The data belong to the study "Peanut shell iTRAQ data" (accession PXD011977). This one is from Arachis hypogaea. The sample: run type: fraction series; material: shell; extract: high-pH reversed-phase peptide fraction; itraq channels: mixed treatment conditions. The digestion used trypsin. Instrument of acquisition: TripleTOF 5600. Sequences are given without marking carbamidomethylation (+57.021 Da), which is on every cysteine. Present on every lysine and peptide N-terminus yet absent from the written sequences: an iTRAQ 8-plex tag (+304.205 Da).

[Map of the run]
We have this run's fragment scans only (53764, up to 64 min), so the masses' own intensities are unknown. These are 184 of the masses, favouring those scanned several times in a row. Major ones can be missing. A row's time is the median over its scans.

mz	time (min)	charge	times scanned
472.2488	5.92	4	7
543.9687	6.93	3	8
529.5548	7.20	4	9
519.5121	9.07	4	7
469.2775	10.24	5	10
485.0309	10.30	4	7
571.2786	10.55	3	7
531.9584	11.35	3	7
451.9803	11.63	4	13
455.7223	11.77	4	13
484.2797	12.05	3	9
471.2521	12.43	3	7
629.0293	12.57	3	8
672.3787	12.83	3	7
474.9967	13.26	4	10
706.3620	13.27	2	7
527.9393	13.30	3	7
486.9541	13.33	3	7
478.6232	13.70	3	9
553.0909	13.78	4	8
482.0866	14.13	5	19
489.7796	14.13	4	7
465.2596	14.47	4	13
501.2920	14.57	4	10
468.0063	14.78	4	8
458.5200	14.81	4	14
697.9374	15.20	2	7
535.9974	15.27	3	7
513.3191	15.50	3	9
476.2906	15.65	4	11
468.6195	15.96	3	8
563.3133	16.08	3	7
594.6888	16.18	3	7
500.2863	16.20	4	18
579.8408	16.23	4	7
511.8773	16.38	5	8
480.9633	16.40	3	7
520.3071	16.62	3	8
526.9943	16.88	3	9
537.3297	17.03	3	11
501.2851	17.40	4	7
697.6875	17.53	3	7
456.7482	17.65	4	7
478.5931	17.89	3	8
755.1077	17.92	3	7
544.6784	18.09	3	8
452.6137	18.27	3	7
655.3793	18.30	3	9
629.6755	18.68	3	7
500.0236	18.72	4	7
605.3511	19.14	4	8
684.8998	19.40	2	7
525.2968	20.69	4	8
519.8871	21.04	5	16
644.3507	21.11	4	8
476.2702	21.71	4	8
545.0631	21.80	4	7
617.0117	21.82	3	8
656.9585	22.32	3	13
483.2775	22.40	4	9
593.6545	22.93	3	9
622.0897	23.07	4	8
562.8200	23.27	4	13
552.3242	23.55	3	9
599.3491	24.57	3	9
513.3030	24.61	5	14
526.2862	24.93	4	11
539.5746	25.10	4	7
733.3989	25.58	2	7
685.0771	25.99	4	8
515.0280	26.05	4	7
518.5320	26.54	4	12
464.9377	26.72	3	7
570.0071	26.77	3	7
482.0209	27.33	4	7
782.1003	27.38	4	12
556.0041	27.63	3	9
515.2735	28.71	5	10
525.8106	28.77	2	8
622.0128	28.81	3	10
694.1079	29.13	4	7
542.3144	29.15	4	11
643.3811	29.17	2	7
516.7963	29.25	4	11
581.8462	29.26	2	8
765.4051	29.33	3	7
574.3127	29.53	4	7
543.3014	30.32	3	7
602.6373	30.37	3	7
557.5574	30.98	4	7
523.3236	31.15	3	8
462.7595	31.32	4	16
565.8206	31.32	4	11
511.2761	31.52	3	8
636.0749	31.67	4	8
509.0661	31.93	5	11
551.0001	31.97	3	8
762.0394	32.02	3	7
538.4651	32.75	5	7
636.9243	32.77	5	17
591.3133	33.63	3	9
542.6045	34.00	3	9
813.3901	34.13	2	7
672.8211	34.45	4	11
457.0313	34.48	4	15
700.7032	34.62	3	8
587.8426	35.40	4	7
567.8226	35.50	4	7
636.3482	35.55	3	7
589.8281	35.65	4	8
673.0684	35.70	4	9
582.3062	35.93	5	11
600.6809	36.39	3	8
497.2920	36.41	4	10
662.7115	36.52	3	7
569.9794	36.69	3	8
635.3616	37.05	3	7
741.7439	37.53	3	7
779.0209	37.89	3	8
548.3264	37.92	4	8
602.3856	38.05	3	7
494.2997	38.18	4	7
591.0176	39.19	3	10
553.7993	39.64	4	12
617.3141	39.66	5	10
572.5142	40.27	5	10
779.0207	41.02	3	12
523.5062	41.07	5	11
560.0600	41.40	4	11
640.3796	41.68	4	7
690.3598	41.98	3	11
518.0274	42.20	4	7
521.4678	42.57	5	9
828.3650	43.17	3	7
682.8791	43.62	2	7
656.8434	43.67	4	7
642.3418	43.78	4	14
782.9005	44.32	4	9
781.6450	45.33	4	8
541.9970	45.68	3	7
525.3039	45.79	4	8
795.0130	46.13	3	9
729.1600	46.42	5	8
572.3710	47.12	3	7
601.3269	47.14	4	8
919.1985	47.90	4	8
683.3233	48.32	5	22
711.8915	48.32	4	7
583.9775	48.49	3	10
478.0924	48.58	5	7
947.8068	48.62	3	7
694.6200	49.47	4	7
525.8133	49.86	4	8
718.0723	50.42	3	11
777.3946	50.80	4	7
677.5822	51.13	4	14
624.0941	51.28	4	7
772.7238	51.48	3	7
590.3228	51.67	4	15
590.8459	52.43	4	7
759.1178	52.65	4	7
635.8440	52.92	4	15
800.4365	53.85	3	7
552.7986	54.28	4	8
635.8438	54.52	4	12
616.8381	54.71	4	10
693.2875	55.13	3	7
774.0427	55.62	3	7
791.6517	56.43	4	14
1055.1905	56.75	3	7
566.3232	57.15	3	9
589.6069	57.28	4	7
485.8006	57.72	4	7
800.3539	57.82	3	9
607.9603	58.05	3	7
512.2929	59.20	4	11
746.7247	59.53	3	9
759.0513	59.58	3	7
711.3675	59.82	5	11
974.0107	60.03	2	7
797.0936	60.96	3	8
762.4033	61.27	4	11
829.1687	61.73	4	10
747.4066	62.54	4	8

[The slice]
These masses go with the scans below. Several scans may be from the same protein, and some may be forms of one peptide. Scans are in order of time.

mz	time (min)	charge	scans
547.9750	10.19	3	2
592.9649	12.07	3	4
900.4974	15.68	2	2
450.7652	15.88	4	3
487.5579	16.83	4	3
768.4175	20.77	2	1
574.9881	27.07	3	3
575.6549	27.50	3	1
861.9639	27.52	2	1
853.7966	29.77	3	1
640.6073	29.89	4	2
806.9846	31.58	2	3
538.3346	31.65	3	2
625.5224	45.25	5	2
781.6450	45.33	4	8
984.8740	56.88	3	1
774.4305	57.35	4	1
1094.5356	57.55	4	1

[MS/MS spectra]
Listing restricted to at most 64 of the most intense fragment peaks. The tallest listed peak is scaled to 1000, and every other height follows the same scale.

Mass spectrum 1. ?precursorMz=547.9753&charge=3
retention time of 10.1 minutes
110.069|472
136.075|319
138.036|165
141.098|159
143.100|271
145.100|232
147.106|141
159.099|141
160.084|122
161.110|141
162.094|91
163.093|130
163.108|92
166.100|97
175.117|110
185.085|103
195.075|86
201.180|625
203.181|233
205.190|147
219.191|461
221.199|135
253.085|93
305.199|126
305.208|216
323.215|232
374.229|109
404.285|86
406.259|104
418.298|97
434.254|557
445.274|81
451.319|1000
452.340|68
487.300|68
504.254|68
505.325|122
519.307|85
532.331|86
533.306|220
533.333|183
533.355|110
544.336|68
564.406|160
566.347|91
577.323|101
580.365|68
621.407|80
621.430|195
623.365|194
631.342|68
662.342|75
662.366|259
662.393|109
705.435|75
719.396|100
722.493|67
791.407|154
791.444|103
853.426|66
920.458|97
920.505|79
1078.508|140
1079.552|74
Ranked matches:
- EVEEETGIK 0.99
From: Nudix hydrolase domain-containing protein (Ahy_A01g002727, A0A445ER95)
Peak annotations: [(451.319, "y1"), (434.254, "b1"), (662.366, "b3"), (621.430, "y3"), (533.333, "b2"), (564.406, "y2"), (791.407, "b4"), (1078.508, "b7"), (505.325, "a2"), (406.259, "a1"), (920.458, "b5"), (705.435, "y4-17")]

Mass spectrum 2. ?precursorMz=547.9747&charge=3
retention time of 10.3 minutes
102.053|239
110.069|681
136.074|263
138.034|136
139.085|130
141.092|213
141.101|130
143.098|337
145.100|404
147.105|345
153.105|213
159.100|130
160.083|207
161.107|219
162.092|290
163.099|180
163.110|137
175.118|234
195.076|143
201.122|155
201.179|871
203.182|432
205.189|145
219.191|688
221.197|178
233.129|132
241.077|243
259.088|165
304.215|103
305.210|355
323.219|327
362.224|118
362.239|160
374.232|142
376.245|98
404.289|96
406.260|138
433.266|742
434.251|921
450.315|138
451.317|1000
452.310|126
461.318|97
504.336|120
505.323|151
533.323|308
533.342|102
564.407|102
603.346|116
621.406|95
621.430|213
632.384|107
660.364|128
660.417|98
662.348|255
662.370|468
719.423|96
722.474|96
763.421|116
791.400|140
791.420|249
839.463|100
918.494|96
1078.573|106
The same precursor as scan 1 and at about the same time. Shared peaks include that scan's b1, b2, b3, b4, y1, y2 and y3.
Ranked matches:
- EVEEETGIK 0.99
From: Nudix hydrolase domain-containing protein (Ahy_A01g002727, A0A445ER95)
Peak annotations: [(451.317, "y1"), (434.251, "b1"), (662.370, "b3"), (533.323, "b2"), (621.430, "y3"), (505.323, "a2"), (791.400, "b4"), (406.260, "a1"), (564.407, "y2"), (722.474, "y4")]

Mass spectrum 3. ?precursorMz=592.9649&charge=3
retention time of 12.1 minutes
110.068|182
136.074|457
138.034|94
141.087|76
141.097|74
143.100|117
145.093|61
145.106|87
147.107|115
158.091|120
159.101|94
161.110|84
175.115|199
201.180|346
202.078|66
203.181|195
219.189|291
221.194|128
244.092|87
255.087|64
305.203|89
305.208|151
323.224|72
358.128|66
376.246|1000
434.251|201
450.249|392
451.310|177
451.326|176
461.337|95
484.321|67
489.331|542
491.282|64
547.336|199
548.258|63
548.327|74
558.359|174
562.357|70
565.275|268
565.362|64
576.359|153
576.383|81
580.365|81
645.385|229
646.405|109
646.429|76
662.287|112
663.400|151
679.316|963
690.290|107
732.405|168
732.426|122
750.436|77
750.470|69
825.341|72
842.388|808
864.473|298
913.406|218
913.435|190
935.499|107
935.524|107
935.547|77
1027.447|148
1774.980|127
Ranked matches:
- AISSSNAYNDQFR 0.99
From: Uncharacterized protein (Ahy_A04g017076, A0A445D9V9)
Peak annotations: [(376.246, "b1"), (679.316, "y5"), (842.388, "y6"), (489.331, "b2"), (136.074, "immonium Y"), (450.249, "y3"), (864.473, "b6"), (565.275, "y4"), (645.385, "b4-18"), (913.406, "y7"), (175.115, "y1"), (558.359, "b3-18"), (576.359, "b3"), (663.400, "b4"), (1027.447, "y8"), (732.426, "b5-18"), (158.091, "y1-17"), (662.287, "y5-17"), (935.499, "b7"), (461.337, "a2"), (244.092, "internal-DQ"), (750.436, "b5"), (825.341, "y6-17")]

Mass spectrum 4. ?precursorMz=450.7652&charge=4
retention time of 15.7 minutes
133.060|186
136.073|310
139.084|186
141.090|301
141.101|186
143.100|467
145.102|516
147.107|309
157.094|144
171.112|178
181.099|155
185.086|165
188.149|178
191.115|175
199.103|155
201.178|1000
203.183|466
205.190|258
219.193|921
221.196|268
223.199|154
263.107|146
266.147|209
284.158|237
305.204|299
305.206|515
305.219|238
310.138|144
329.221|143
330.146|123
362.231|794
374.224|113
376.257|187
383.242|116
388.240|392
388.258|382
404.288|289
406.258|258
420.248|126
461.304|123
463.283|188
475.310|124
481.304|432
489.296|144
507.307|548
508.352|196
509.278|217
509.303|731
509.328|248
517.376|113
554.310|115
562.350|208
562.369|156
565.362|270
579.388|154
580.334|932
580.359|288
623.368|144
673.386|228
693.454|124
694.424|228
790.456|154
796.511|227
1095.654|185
Ranked matches:
- GFAIPTESQNK 0.55
From: Aconitate hydratase (Ahy_Scaffold1g107159, A0A444WUR2), if the peptide is right
Peak annotations: [(580.334, "b3"), (362.231, "b1"), (509.303, "b2"), (481.304, "a2"), (565.362, "y2"), (554.310, "y7^2+")]

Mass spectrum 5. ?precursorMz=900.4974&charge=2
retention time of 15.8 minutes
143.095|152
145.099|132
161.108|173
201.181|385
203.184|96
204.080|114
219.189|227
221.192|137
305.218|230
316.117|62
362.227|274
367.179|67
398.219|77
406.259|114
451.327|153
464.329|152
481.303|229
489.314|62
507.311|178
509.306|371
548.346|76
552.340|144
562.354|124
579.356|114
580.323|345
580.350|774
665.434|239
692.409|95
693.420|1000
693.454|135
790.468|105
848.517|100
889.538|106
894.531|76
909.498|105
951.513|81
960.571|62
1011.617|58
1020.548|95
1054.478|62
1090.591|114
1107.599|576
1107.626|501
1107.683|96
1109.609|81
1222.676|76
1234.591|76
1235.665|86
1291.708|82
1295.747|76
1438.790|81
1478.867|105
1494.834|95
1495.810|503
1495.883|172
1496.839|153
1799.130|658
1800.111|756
Ranked matches:
- GFAIPTESQNK 0.99
From: Aconitate hydratase (Ahy_Scaffold1g107159, A0A444WUR2)
Peak annotations: [(693.420, "b4"), (580.350, "b3"), (1107.599, "b8"), (509.306, "b2"), (362.227, "b1"), (665.434, "a4"), (481.303, "a2"), (451.327, "y1"), (552.340, "a3"), (790.468, "b5"), (909.498, "y5"), (1020.548, "b7"), (1235.665, "b9"), (1291.708, "y9"), (1438.790, "y10")]

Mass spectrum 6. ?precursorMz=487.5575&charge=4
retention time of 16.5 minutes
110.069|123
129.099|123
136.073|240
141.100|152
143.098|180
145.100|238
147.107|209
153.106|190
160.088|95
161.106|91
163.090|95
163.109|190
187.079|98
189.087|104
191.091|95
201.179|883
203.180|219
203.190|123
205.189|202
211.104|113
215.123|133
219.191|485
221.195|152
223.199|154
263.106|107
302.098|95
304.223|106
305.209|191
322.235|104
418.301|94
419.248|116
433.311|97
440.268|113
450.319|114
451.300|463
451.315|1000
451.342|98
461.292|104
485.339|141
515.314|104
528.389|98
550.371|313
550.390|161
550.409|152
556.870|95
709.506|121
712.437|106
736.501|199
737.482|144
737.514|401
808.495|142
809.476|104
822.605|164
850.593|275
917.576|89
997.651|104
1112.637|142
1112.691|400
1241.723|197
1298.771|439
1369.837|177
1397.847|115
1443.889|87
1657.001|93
Ranked matches:
- KLFDEGVVK 0.99
From: NADP-dependent oxidoreductase domain-containing protein (Ahy_A02g007102, A0A445EBL3)
Peak annotations: [(451.315, "y1"), (1298.771, "b6"), (737.514, "b1"), (1112.691, "b4"), (850.593, "b2"), (1241.723, "b5"), (1369.837, "a7"), (822.605, "a2"), (550.390, "y2"), (709.506, "a1"), (1397.847, "b7"), (997.651, "b3"), (302.098, "internal-DEG")]

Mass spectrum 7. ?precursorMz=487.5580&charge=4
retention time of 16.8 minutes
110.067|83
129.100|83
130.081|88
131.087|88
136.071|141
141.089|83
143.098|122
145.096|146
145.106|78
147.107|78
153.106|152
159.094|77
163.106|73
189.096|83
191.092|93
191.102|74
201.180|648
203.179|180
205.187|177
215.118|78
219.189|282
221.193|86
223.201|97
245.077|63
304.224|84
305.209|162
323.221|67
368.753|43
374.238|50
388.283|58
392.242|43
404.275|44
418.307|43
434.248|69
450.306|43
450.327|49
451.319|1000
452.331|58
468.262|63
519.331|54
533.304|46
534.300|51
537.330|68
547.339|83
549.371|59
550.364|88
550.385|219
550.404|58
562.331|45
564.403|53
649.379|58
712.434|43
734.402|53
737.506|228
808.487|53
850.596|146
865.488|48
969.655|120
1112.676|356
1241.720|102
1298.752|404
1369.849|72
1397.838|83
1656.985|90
The same precursor as scan 6 and at about the same time. Shared peaks include that scan's b1, b2, b4, b5, b6, b7, y1 and y2.
Ranked matches:
- KLFDEGVVK 0.99
From: NADP-dependent oxidoreductase domain-containing protein (Ahy_A02g007102, A0A445EBL3)
Peak annotations: [(451.319, "y1"), (1298.752, "b6"), (1112.676, "b4"), (737.506, "b1"), (550.385, "y2"), (305.209, "tag ion"), (850.596, "b2"), (969.655, "a3"), (1241.720, "b5"), (1397.838, "b7")]

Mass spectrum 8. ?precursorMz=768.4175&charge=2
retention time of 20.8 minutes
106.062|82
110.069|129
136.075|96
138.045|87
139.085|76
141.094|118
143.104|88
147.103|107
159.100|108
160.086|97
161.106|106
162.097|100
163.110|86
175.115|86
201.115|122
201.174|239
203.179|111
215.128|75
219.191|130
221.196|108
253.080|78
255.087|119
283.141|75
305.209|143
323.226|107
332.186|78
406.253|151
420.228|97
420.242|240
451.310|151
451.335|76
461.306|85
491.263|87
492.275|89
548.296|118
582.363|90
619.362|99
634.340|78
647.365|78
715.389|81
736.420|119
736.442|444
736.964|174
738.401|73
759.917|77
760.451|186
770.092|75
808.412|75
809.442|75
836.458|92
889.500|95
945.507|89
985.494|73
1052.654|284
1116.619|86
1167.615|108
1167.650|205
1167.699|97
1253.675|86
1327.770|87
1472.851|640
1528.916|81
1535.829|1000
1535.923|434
Ranked matches: no peptide assigned

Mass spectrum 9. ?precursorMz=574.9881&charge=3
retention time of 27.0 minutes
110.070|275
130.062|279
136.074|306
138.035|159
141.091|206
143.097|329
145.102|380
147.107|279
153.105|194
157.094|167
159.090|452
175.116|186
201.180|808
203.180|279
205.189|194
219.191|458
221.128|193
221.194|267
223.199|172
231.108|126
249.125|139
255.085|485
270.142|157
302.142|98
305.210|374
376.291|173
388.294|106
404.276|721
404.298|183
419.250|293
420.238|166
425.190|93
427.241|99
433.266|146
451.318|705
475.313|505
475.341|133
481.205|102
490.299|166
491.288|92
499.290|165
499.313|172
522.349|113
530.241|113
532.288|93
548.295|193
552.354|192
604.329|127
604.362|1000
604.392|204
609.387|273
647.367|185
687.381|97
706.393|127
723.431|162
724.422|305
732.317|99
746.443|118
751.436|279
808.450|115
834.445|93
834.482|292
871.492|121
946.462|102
Ranked matches:
- VAEFTFN[Deamidated]GTK 0.55
- VAEFTFNGTK via the M+1 peak 0.35
The extra dalton could be deamidation or an isotope peak.
From: Aconitate hydratase (Ahy_Scaffold1g107159, A0A444WUR2)
Peak annotations under the best match: [(604.362, "b3"), (404.276, "b1"), (451.318, "y1"), (475.313, "b2"), (724.422, "y4"), (834.482, "b5-18"), (751.436, "b4"), (609.387, "y3"), (376.291, "a1"), (723.431, "a4"), (706.393, "y4-18"), (871.492, "y5"), (427.241, "y5-18^2+")]

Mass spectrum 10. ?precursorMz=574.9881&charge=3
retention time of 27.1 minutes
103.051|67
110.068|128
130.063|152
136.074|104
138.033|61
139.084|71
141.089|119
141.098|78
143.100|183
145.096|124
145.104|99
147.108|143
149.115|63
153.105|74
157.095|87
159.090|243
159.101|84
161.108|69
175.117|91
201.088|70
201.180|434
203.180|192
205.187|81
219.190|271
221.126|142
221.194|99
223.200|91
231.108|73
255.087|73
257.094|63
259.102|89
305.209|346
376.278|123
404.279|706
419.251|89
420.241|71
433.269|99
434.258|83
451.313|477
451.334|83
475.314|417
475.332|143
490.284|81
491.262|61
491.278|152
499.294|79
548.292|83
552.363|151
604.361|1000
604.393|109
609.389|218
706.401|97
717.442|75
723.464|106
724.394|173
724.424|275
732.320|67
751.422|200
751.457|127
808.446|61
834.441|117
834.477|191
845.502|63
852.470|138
Ranked matches:
- VAEFTFNGTK via the M+1 peak 0.65
- VAEFTFN[Deamidated]GTK 0.30
The extra dalton could be deamidation or an isotope peak.
From: Aconitate hydratase (Ahy_Scaffold1g107159, A0A444WUR2)
Peak annotations under the best match: [(604.361, "b3"), (404.279, "b1"), (451.313, "y1"), (475.314, "b2"), (305.209, "tag ion"), (609.389, "y3"), (751.422, "b4"), (834.477, "b5-18"), (552.363, "y2"), (852.470, "b5"), (376.278, "a1"), (706.401, "y4-17")]

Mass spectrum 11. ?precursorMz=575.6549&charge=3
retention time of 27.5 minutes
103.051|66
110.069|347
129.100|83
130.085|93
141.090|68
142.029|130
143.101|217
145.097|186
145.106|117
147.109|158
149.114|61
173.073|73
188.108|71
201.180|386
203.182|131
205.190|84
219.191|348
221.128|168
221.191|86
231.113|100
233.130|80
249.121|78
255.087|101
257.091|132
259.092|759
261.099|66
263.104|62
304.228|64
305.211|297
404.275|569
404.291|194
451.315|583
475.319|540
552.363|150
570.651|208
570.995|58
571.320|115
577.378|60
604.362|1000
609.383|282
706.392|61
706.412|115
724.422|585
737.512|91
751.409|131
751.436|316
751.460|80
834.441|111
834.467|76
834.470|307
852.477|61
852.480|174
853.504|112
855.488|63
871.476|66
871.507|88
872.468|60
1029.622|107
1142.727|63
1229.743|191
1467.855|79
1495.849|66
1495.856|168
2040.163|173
Ranked matches:
- VAEFTFN[Deamidated]GTK via the M+2 peak 0.90
From: Aconitate hydratase (Ahy_Scaffold1g107159, A0A444WUR2)
Peak annotations: [(604.362, "b3"), (724.422, "y4"), (451.315, "y1"), (404.275, "b1"), (475.319, "b2"), (751.436, "b4"), (305.211, "tag ion"), (609.383, "y3"), (552.363, "y2"), (706.412, "y4-18"), (834.467, "b5-18"), (871.476, "y5"), (852.477, "b5")]

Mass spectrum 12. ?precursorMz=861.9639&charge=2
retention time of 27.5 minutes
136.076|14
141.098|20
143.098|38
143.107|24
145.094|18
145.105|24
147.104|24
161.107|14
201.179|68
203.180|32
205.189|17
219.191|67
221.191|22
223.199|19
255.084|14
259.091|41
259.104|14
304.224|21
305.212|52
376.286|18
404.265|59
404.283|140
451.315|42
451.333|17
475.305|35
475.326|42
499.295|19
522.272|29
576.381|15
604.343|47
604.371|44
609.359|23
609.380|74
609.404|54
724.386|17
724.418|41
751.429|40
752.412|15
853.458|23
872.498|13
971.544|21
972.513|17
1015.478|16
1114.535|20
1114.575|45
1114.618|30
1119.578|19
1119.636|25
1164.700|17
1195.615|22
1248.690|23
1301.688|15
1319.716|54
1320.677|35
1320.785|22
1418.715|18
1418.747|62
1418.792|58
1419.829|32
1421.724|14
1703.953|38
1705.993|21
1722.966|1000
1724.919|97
Ranked matches:
- VAEFTFN[Deamidated]GTK 0.90
From: Aconitate hydratase (Ahy_Scaffold1g107159, A0A444WUR2)
Peak annotations: [(404.283, "b1"), (609.380, "y3"), (305.212, "tag ion"), (1114.575, "b7"), (604.371, "b3"), (451.315, "y1"), (475.326, "b2"), (724.418, "y4"), (751.429, "b4"), (853.458, "precursor-17^2+"), (1119.578, "y7"), (376.286, "a1"), (972.513, "y6"), (1301.688, "y9-18")]

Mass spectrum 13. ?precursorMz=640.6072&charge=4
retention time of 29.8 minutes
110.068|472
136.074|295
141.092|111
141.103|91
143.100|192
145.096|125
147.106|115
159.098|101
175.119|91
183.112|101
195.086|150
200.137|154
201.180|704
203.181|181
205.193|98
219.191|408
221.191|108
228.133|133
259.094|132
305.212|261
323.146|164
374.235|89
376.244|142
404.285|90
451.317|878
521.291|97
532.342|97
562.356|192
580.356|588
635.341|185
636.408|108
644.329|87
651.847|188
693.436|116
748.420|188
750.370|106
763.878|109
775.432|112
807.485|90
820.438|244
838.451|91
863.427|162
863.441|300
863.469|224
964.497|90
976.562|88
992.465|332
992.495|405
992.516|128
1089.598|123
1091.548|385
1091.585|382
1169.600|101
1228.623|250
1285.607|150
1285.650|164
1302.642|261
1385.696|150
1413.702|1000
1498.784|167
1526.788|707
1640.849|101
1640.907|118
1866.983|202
Ranked matches:
- SENLDEVHGQLLINIEK 0.99
From: Uncharacterized protein (Ahy_A01g000080, A0A445EJD7)
Peak annotations: [(1413.702, "b10"), (451.317, "y1"), (1526.788, "b11"), (580.356, "y2"), (110.068, "immonium H"), (992.495, "b6"), (1091.548, "b7"), (863.441, "b5"), (305.212, "tag ion"), (1228.623, "b8"), (820.438, "b12^2+"), (1866.983, "b14"), (562.356, "y2-18"), (748.420, "b4"), (635.341, "b3"), (1498.784, "a11"), (1285.650, "b9"), (323.146, "internal-HGQ"), (1385.696, "a10"), (228.133, "internal-NL"), (693.436, "y3"), (763.878, "b11^2+"), (521.291, "b2"), (964.497, "a6"), (807.485, "y4")]

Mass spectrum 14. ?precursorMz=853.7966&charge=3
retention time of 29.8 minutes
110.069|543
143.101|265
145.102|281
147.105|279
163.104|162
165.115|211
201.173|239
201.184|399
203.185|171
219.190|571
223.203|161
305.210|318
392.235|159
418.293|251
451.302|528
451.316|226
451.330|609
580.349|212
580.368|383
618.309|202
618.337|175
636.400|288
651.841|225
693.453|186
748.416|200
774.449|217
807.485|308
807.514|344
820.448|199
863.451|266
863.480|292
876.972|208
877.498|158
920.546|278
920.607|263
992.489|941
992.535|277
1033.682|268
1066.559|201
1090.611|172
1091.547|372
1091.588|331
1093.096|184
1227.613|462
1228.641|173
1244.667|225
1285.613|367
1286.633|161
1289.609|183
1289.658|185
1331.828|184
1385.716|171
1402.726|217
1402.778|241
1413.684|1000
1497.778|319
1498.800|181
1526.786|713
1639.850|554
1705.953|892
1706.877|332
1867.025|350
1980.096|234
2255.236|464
The same neutral mass as scan 13, in a different charge state and at about the same time. The peaks in common include scan 13's b6, b7, b10, b11, b12^2+, y1, y2 and y4.
Ranked matches:
- SENLDEVHGQLLINIEK 0.99
From: Uncharacterized protein (Ahy_A01g000080, A0A445EJD7)
Peak annotations: [(1413.684, "b10"), (992.489, "b6"), (1526.786, "b11"), (1639.850, "b12"), (110.069, "immonium H"), (580.368, "y2"), (1091.547, "b7"), (1285.613, "b9"), (807.485, "y4"), (863.451, "b5"), (1980.096, "b15"), (451.316, "y1"), (876.972, "b13^2+"), (618.309, "b3-17"), (748.416, "b4"), (820.448, "b12^2+"), (693.453, "y3"), (1331.828, "y9")]

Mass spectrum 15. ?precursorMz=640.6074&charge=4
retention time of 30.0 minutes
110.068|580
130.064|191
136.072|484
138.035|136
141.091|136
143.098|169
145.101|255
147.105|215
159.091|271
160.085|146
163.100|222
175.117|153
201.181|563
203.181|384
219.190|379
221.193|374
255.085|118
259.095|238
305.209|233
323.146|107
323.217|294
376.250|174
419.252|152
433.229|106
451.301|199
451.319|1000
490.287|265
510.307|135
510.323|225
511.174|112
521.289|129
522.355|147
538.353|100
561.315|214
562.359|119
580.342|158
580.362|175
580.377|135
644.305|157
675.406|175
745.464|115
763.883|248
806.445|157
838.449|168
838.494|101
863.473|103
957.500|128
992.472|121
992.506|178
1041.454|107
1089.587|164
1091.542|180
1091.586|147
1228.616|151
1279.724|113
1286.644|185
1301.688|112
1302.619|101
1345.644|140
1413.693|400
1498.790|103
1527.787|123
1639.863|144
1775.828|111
Same precursor as scan 13 and at about the same time. The peaks in common include that scan's b2, b7, b8, b10, b11^2+, y1 and y2.
Ranked matches:
- SENLDEVHGQLLINIEK 0.99
From: Uncharacterized protein (Ahy_A01g000080, A0A445EJD7)
Peak annotations: [(451.319, "y1"), (1413.693, "b10"), (763.883, "b11^2+"), (1091.542, "b7"), (580.362, "y2"), (1228.616, "b8"), (1639.863, "b12"), (521.289, "b2"), (992.472, "b6"), (562.359, "y2-18"), (323.146, "internal-HGQ")]

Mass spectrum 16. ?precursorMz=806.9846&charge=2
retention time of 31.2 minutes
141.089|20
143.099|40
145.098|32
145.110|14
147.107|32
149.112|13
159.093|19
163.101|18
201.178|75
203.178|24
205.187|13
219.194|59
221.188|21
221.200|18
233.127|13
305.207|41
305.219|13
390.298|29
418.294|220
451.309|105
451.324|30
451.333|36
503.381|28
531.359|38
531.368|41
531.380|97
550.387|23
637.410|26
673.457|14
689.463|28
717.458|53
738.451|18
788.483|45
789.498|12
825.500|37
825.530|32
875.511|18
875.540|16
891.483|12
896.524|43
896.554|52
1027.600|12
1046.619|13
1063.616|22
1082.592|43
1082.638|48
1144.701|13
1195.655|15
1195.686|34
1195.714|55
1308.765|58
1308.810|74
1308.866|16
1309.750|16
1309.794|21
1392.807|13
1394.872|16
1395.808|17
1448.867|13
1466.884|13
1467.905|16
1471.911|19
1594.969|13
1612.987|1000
Ranked matches:
- LLWASTSVK 0.99
From: Uncharacterized protein (Ahy_A04g017076, A0A445D9V9)
Peak annotations: [(1612.987, "precursor"), (418.294, "b1"), (531.380, "b2"), (717.458, "b3"), (788.483, "b4"), (896.524, "y6"), (825.500, "y5"), (1195.686, "y8"), (451.324, "y1"), (390.298, "a1"), (503.381, "a2"), (689.463, "a3"), (637.410, "y3"), (550.387, "y2"), (1063.616, "b7"), (159.093, "immonium W"), (875.540, "b5")]

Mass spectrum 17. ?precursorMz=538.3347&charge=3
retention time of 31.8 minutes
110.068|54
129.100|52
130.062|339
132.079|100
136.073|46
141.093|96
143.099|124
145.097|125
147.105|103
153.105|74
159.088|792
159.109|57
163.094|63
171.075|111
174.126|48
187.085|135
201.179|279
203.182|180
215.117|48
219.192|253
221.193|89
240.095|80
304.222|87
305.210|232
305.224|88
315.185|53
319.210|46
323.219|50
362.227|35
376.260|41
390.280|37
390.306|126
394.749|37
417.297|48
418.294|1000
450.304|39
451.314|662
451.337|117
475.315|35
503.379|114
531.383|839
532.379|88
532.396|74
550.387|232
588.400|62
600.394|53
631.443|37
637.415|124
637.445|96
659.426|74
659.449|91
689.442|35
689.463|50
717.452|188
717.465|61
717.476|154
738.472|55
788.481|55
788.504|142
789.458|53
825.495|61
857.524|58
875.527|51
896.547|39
Same neutral mass as scan 16, at another charge. Shared peaks include scan 16's b1, b2, b3, b5, y1, y2, y3 and y5.
Ranked matches:
- LLWASTSVK 0.99
From: Uncharacterized protein (Ahy_A04g017076, A0A445D9V9)
Peak annotations: [(418.294, "b1"), (531.383, "b2"), (451.314, "y1"), (550.387, "y2"), (305.210, "tag ion"), (788.504, "b4"), (390.306, "a1"), (637.415, "y3"), (503.379, "a2"), (532.379, "y2-18"), (825.495, "y5"), (717.465, "b3"), (857.524, "b5-18"), (738.472, "y4"), (875.527, "b5"), (689.463, "a3"), (319.210, "y3^2+"), (896.547, "y6")]

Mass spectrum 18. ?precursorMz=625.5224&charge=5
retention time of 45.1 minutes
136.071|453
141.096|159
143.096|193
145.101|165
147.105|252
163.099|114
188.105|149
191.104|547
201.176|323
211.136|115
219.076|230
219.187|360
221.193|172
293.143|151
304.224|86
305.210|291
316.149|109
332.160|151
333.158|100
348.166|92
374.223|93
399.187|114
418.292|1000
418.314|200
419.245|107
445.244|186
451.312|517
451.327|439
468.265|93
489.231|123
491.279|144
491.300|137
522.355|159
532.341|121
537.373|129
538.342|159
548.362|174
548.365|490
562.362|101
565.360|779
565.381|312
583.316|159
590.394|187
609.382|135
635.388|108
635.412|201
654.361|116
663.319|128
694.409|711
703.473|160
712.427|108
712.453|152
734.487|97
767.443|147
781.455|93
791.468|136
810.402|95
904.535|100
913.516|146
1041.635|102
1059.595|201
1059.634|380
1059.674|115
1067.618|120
Ranked matches:
- LFEPIYDQTDGGDGYVSVEVSPK 0.90
From: Uncharacterized protein (Ahy_A04g017076, A0A445D9V9)
Peak annotations: [(418.292, "b1"), (565.360, "b2"), (694.409, "b3"), (451.312, "y1"), (548.365, "y2"), (305.210, "tag ion"), (635.412, "y3"), (791.468, "b4"), (537.373, "a2"), (489.231, "internal-PIYD"), (1067.618, "b6"), (316.149, "internal-SVE"), (904.535, "b5")]

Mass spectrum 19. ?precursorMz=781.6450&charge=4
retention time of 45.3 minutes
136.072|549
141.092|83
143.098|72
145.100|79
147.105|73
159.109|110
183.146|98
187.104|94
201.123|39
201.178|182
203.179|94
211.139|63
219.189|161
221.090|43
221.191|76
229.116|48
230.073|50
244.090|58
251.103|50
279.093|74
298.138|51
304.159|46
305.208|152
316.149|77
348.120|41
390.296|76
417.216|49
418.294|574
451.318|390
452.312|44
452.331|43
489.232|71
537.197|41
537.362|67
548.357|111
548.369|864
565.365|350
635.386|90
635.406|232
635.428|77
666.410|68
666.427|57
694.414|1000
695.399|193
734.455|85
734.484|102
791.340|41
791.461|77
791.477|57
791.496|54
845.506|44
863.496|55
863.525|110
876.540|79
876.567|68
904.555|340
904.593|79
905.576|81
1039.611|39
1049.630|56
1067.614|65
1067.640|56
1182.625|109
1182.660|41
Same neutral mass as scan 18, at another charge and at about the same time. Recurring here: scan 18's b2, b3, b4, b5, b6, y1, y2 and y3.
Ranked matches:
- LFEPIYDQTDGGDGYVSVEVSPK 0.99
From: Uncharacterized protein (Ahy_A04g017076, A0A445D9V9)
Peak annotations: [(694.414, "b3"), (548.369, "y2"), (418.294, "b1"), (451.318, "y1"), (565.365, "b2"), (904.555, "b5"), (635.406, "y3"), (863.525, "y5"), (1182.625, "b7"), (734.484, "y4"), (316.149, "internal-SVE"), (791.461, "b4"), (390.296, "a1"), (666.410, "a3"), (537.362, "a2"), (1067.614, "b6"), (1049.630, "y7"), (298.138, "internal-SVE-18"), (845.506, "y5-18"), (1039.611, "a6")]

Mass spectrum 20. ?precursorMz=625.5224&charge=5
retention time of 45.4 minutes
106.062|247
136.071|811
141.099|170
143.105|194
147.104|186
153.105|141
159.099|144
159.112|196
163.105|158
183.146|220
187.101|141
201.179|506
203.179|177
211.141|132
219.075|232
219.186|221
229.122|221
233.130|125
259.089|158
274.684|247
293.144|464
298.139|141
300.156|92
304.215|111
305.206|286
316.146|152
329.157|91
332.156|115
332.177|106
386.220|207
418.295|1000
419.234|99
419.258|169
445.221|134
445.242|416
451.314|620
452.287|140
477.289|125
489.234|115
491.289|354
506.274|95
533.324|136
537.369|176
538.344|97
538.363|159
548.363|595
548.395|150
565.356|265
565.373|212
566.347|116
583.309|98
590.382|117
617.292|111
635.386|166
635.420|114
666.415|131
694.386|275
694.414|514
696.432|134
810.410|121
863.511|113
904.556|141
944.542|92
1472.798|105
The same precursor as scan 18 and at about the same time. The peaks in common include scan 18's b1, b2, b3, b5, y1 and y2.
Ranked matches:
- LFEPIYDQTDGGDGYVSVEVSPK 0.90
From: Uncharacterized protein (Ahy_A04g017076, A0A445D9V9)
Peak annotations: [(418.295, "b1"), (451.314, "y1"), (548.363, "y2"), (694.414, "b3"), (274.684, "y2^2+"), (565.373, "b2"), (537.369, "a2"), (904.556, "b5"), (666.415, "a3"), (489.234, "internal-PIYD"), (863.511, "y5"), (617.292, "internal-PIYDQ")]

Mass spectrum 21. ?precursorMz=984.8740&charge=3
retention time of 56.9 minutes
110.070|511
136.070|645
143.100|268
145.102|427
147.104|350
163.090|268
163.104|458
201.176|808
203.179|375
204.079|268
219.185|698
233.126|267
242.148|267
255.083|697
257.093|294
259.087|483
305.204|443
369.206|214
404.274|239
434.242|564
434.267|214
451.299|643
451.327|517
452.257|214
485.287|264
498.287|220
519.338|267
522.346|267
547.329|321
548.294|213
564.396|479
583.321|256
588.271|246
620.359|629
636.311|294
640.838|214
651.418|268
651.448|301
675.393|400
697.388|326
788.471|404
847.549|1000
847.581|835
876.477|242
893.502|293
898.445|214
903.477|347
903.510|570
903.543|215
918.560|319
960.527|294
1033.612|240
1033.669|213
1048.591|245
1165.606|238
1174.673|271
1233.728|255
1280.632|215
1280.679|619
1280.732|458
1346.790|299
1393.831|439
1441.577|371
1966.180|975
Ranked matches:
- ELQLDYVDLYLIHWPVSIK 0.99
From: NADP-dependent oxidoreductase domain-containing protein (Ahy_A02g007102, A0A445EBL3)
Peak annotations: [(847.549, "y5"), (1280.679, "b8"), (903.510, "b5"), (451.327, "y1"), (110.070, "immonium H"), (564.396, "y2"), (788.471, "b4"), (675.393, "b3"), (547.329, "b2"), (960.527, "b13^2+"), (651.418, "y3"), (519.338, "a2"), (1033.612, "y6")]

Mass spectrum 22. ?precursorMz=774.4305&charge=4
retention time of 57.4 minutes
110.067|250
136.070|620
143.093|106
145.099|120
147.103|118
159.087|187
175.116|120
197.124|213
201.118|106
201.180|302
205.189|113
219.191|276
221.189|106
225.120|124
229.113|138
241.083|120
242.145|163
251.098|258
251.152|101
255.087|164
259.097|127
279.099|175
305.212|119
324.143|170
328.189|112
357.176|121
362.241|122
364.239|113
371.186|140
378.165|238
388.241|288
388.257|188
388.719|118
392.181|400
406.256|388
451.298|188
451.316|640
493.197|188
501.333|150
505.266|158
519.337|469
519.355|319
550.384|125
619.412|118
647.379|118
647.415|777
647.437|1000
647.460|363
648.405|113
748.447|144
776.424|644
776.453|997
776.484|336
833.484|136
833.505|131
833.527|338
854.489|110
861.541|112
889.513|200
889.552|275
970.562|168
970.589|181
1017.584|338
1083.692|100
Ranked matches:
- TLQELQLDYVDLYLIHWPVK 0.99
From: a variant or close relative of NADP-dependent oxidoreductase domain-containing protein (Ahy_A02g007102, A0A445EBL3)
Peak annotations: [(647.437, "y3"), (776.453, "b4"), (647.415, "b3"), (451.316, "y1"), (519.337, "b2"), (392.181, "internal-LDY"), (406.256, "b1"), (1017.584, "b6"), (833.527, "y4"), (378.165, "internal-DYV"), (889.513, "b5"), (970.589, "y5"), (505.266, "internal-DLYL"), (501.333, "b2-18"), (748.447, "a4"), (550.384, "y2"), (357.176, "internal-QLD"), (305.212, "tag ion"), (619.412, "a3")]

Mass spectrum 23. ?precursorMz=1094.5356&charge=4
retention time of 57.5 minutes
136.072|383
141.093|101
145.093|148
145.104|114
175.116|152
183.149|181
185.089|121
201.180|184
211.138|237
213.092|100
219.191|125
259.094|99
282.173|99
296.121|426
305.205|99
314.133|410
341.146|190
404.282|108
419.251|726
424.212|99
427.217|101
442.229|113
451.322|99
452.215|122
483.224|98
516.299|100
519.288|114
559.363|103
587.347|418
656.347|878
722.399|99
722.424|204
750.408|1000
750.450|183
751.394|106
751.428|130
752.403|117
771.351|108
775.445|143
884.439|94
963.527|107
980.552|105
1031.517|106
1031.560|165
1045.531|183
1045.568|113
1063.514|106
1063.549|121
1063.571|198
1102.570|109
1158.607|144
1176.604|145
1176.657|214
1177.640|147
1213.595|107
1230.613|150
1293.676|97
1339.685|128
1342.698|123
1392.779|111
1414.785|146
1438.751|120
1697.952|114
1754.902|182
Ranked matches:
- NPAYPDTLYVAPLIGPDTVSTMPDQALQAFIDHGTVSR 0.90
From: Uncharacterized protein (Ahy_A04g017076, A0A445D9V9)
Peak annotations: [(750.408, "b4"), (656.347, "y6"), (419.251, "b1"), (587.347, "b3"), (314.133, "internal-PDT"), (341.146, "internal-PDQ"), (1045.531, "b7-18"), (1754.902, "y16"), (175.116, "y1"), (1230.613, "y11"), (1176.604, "b8"), (1158.607, "b8-18"), (1339.685, "b9"), (1063.549, "b7"), (1438.751, "b10"), (519.288, "y5"), (1102.570, "y10"), (1213.595, "y11-17"), (1031.517, "y9"), (427.217, "internal-PDTL"), (516.299, "b2")]

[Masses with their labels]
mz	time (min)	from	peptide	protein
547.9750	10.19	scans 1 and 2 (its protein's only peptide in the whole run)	EVEEETGIK	Nudix hydrolase domain-containing protein (A0A445ER95) (rests on one peptide)
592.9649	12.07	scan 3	AISSSNAYNDQFR	Uncharacterized protein (A0A445D9V9)
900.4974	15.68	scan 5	GFAIPTESQNK	Aconitate hydratase (A0A444WUR2)
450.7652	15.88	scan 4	GFAIPTESQNK (uncertain)	Aconitate hydratase (A0A444WUR2), if the peptide is right
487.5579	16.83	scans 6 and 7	KLFDEGVVK	NADP-dependent oxidoreductase domain-containing protein (A0A445EBL3)
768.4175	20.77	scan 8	unlabelled	-
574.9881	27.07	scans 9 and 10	VAEFTFNGTK via the M+1 peak (uncertain)	Aconitate hydratase (A0A444WUR2)
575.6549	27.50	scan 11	VAEFTFN[Deamidated]GTK via the M+2 peak	Aconitate hydratase (A0A444WUR2)
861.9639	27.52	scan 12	VAEFTFN[Deamidated]GTK	Aconitate hydratase (A0A444WUR2)
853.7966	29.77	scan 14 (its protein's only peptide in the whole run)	SENLDEVHGQLLINIEK	Uncharacterized protein (A0A445EJD7) (rests on one peptide)
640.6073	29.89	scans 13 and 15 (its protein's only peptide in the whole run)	SENLDEVHGQLLINIEK	Uncharacterized protein (A0A445EJD7) (rests on one peptide)
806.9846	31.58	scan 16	LLWASTSVK	Uncharacterized protein (A0A445D9V9)
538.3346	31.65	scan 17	LLWASTSVK	Uncharacterized protein (A0A445D9V9)
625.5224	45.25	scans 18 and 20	LFEPIYDQTDGGDGYVSVEVSPK	Uncharacterized protein (A0A445D9V9)
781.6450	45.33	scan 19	LFEPIYDQTDGGDGYVSVEVSPK	Uncharacterized protein (A0A445D9V9)
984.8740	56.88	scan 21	ELQLDYVDLYLIHWPVSIK	NADP-dependent oxidoreductase domain-containing protein (A0A445EBL3)
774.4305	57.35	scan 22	TLQELQLDYVDLYLIHWPVK	a variant or close relative of NADP-dependent oxidoreductase domain-containing protein (A0A445EBL3)
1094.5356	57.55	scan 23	NPAYPDTLYVAPLIGPDTVSTMPDQALQAFIDHGTVSR	Uncharacterized protein (A0A445D9V9)

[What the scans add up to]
- Scans 3, 16, 17, 18, 19, 20 and 23: 4 peptides of Uncharacterized protein (Ahy_A04g017076, A0A445D9V9). These scans cover residues 120-132, 159-181 and 330-376 of its 436 residues.
- Scans 5, 9, 10, 11 and 12: 2 peptides of Aconitate hydratase (Ahy_Scaffold1g107159, A0A444WUR2). These scans cover residues 407-427 of its 610 residues. Scan 4 may belong here too.
- Scans 6, 7, 21 and 22: 3 peptides of NADP-dependent oxidoreductase domain-containing protein (Ahy_A02g007102, A0A445EBL3) or of its close relatives.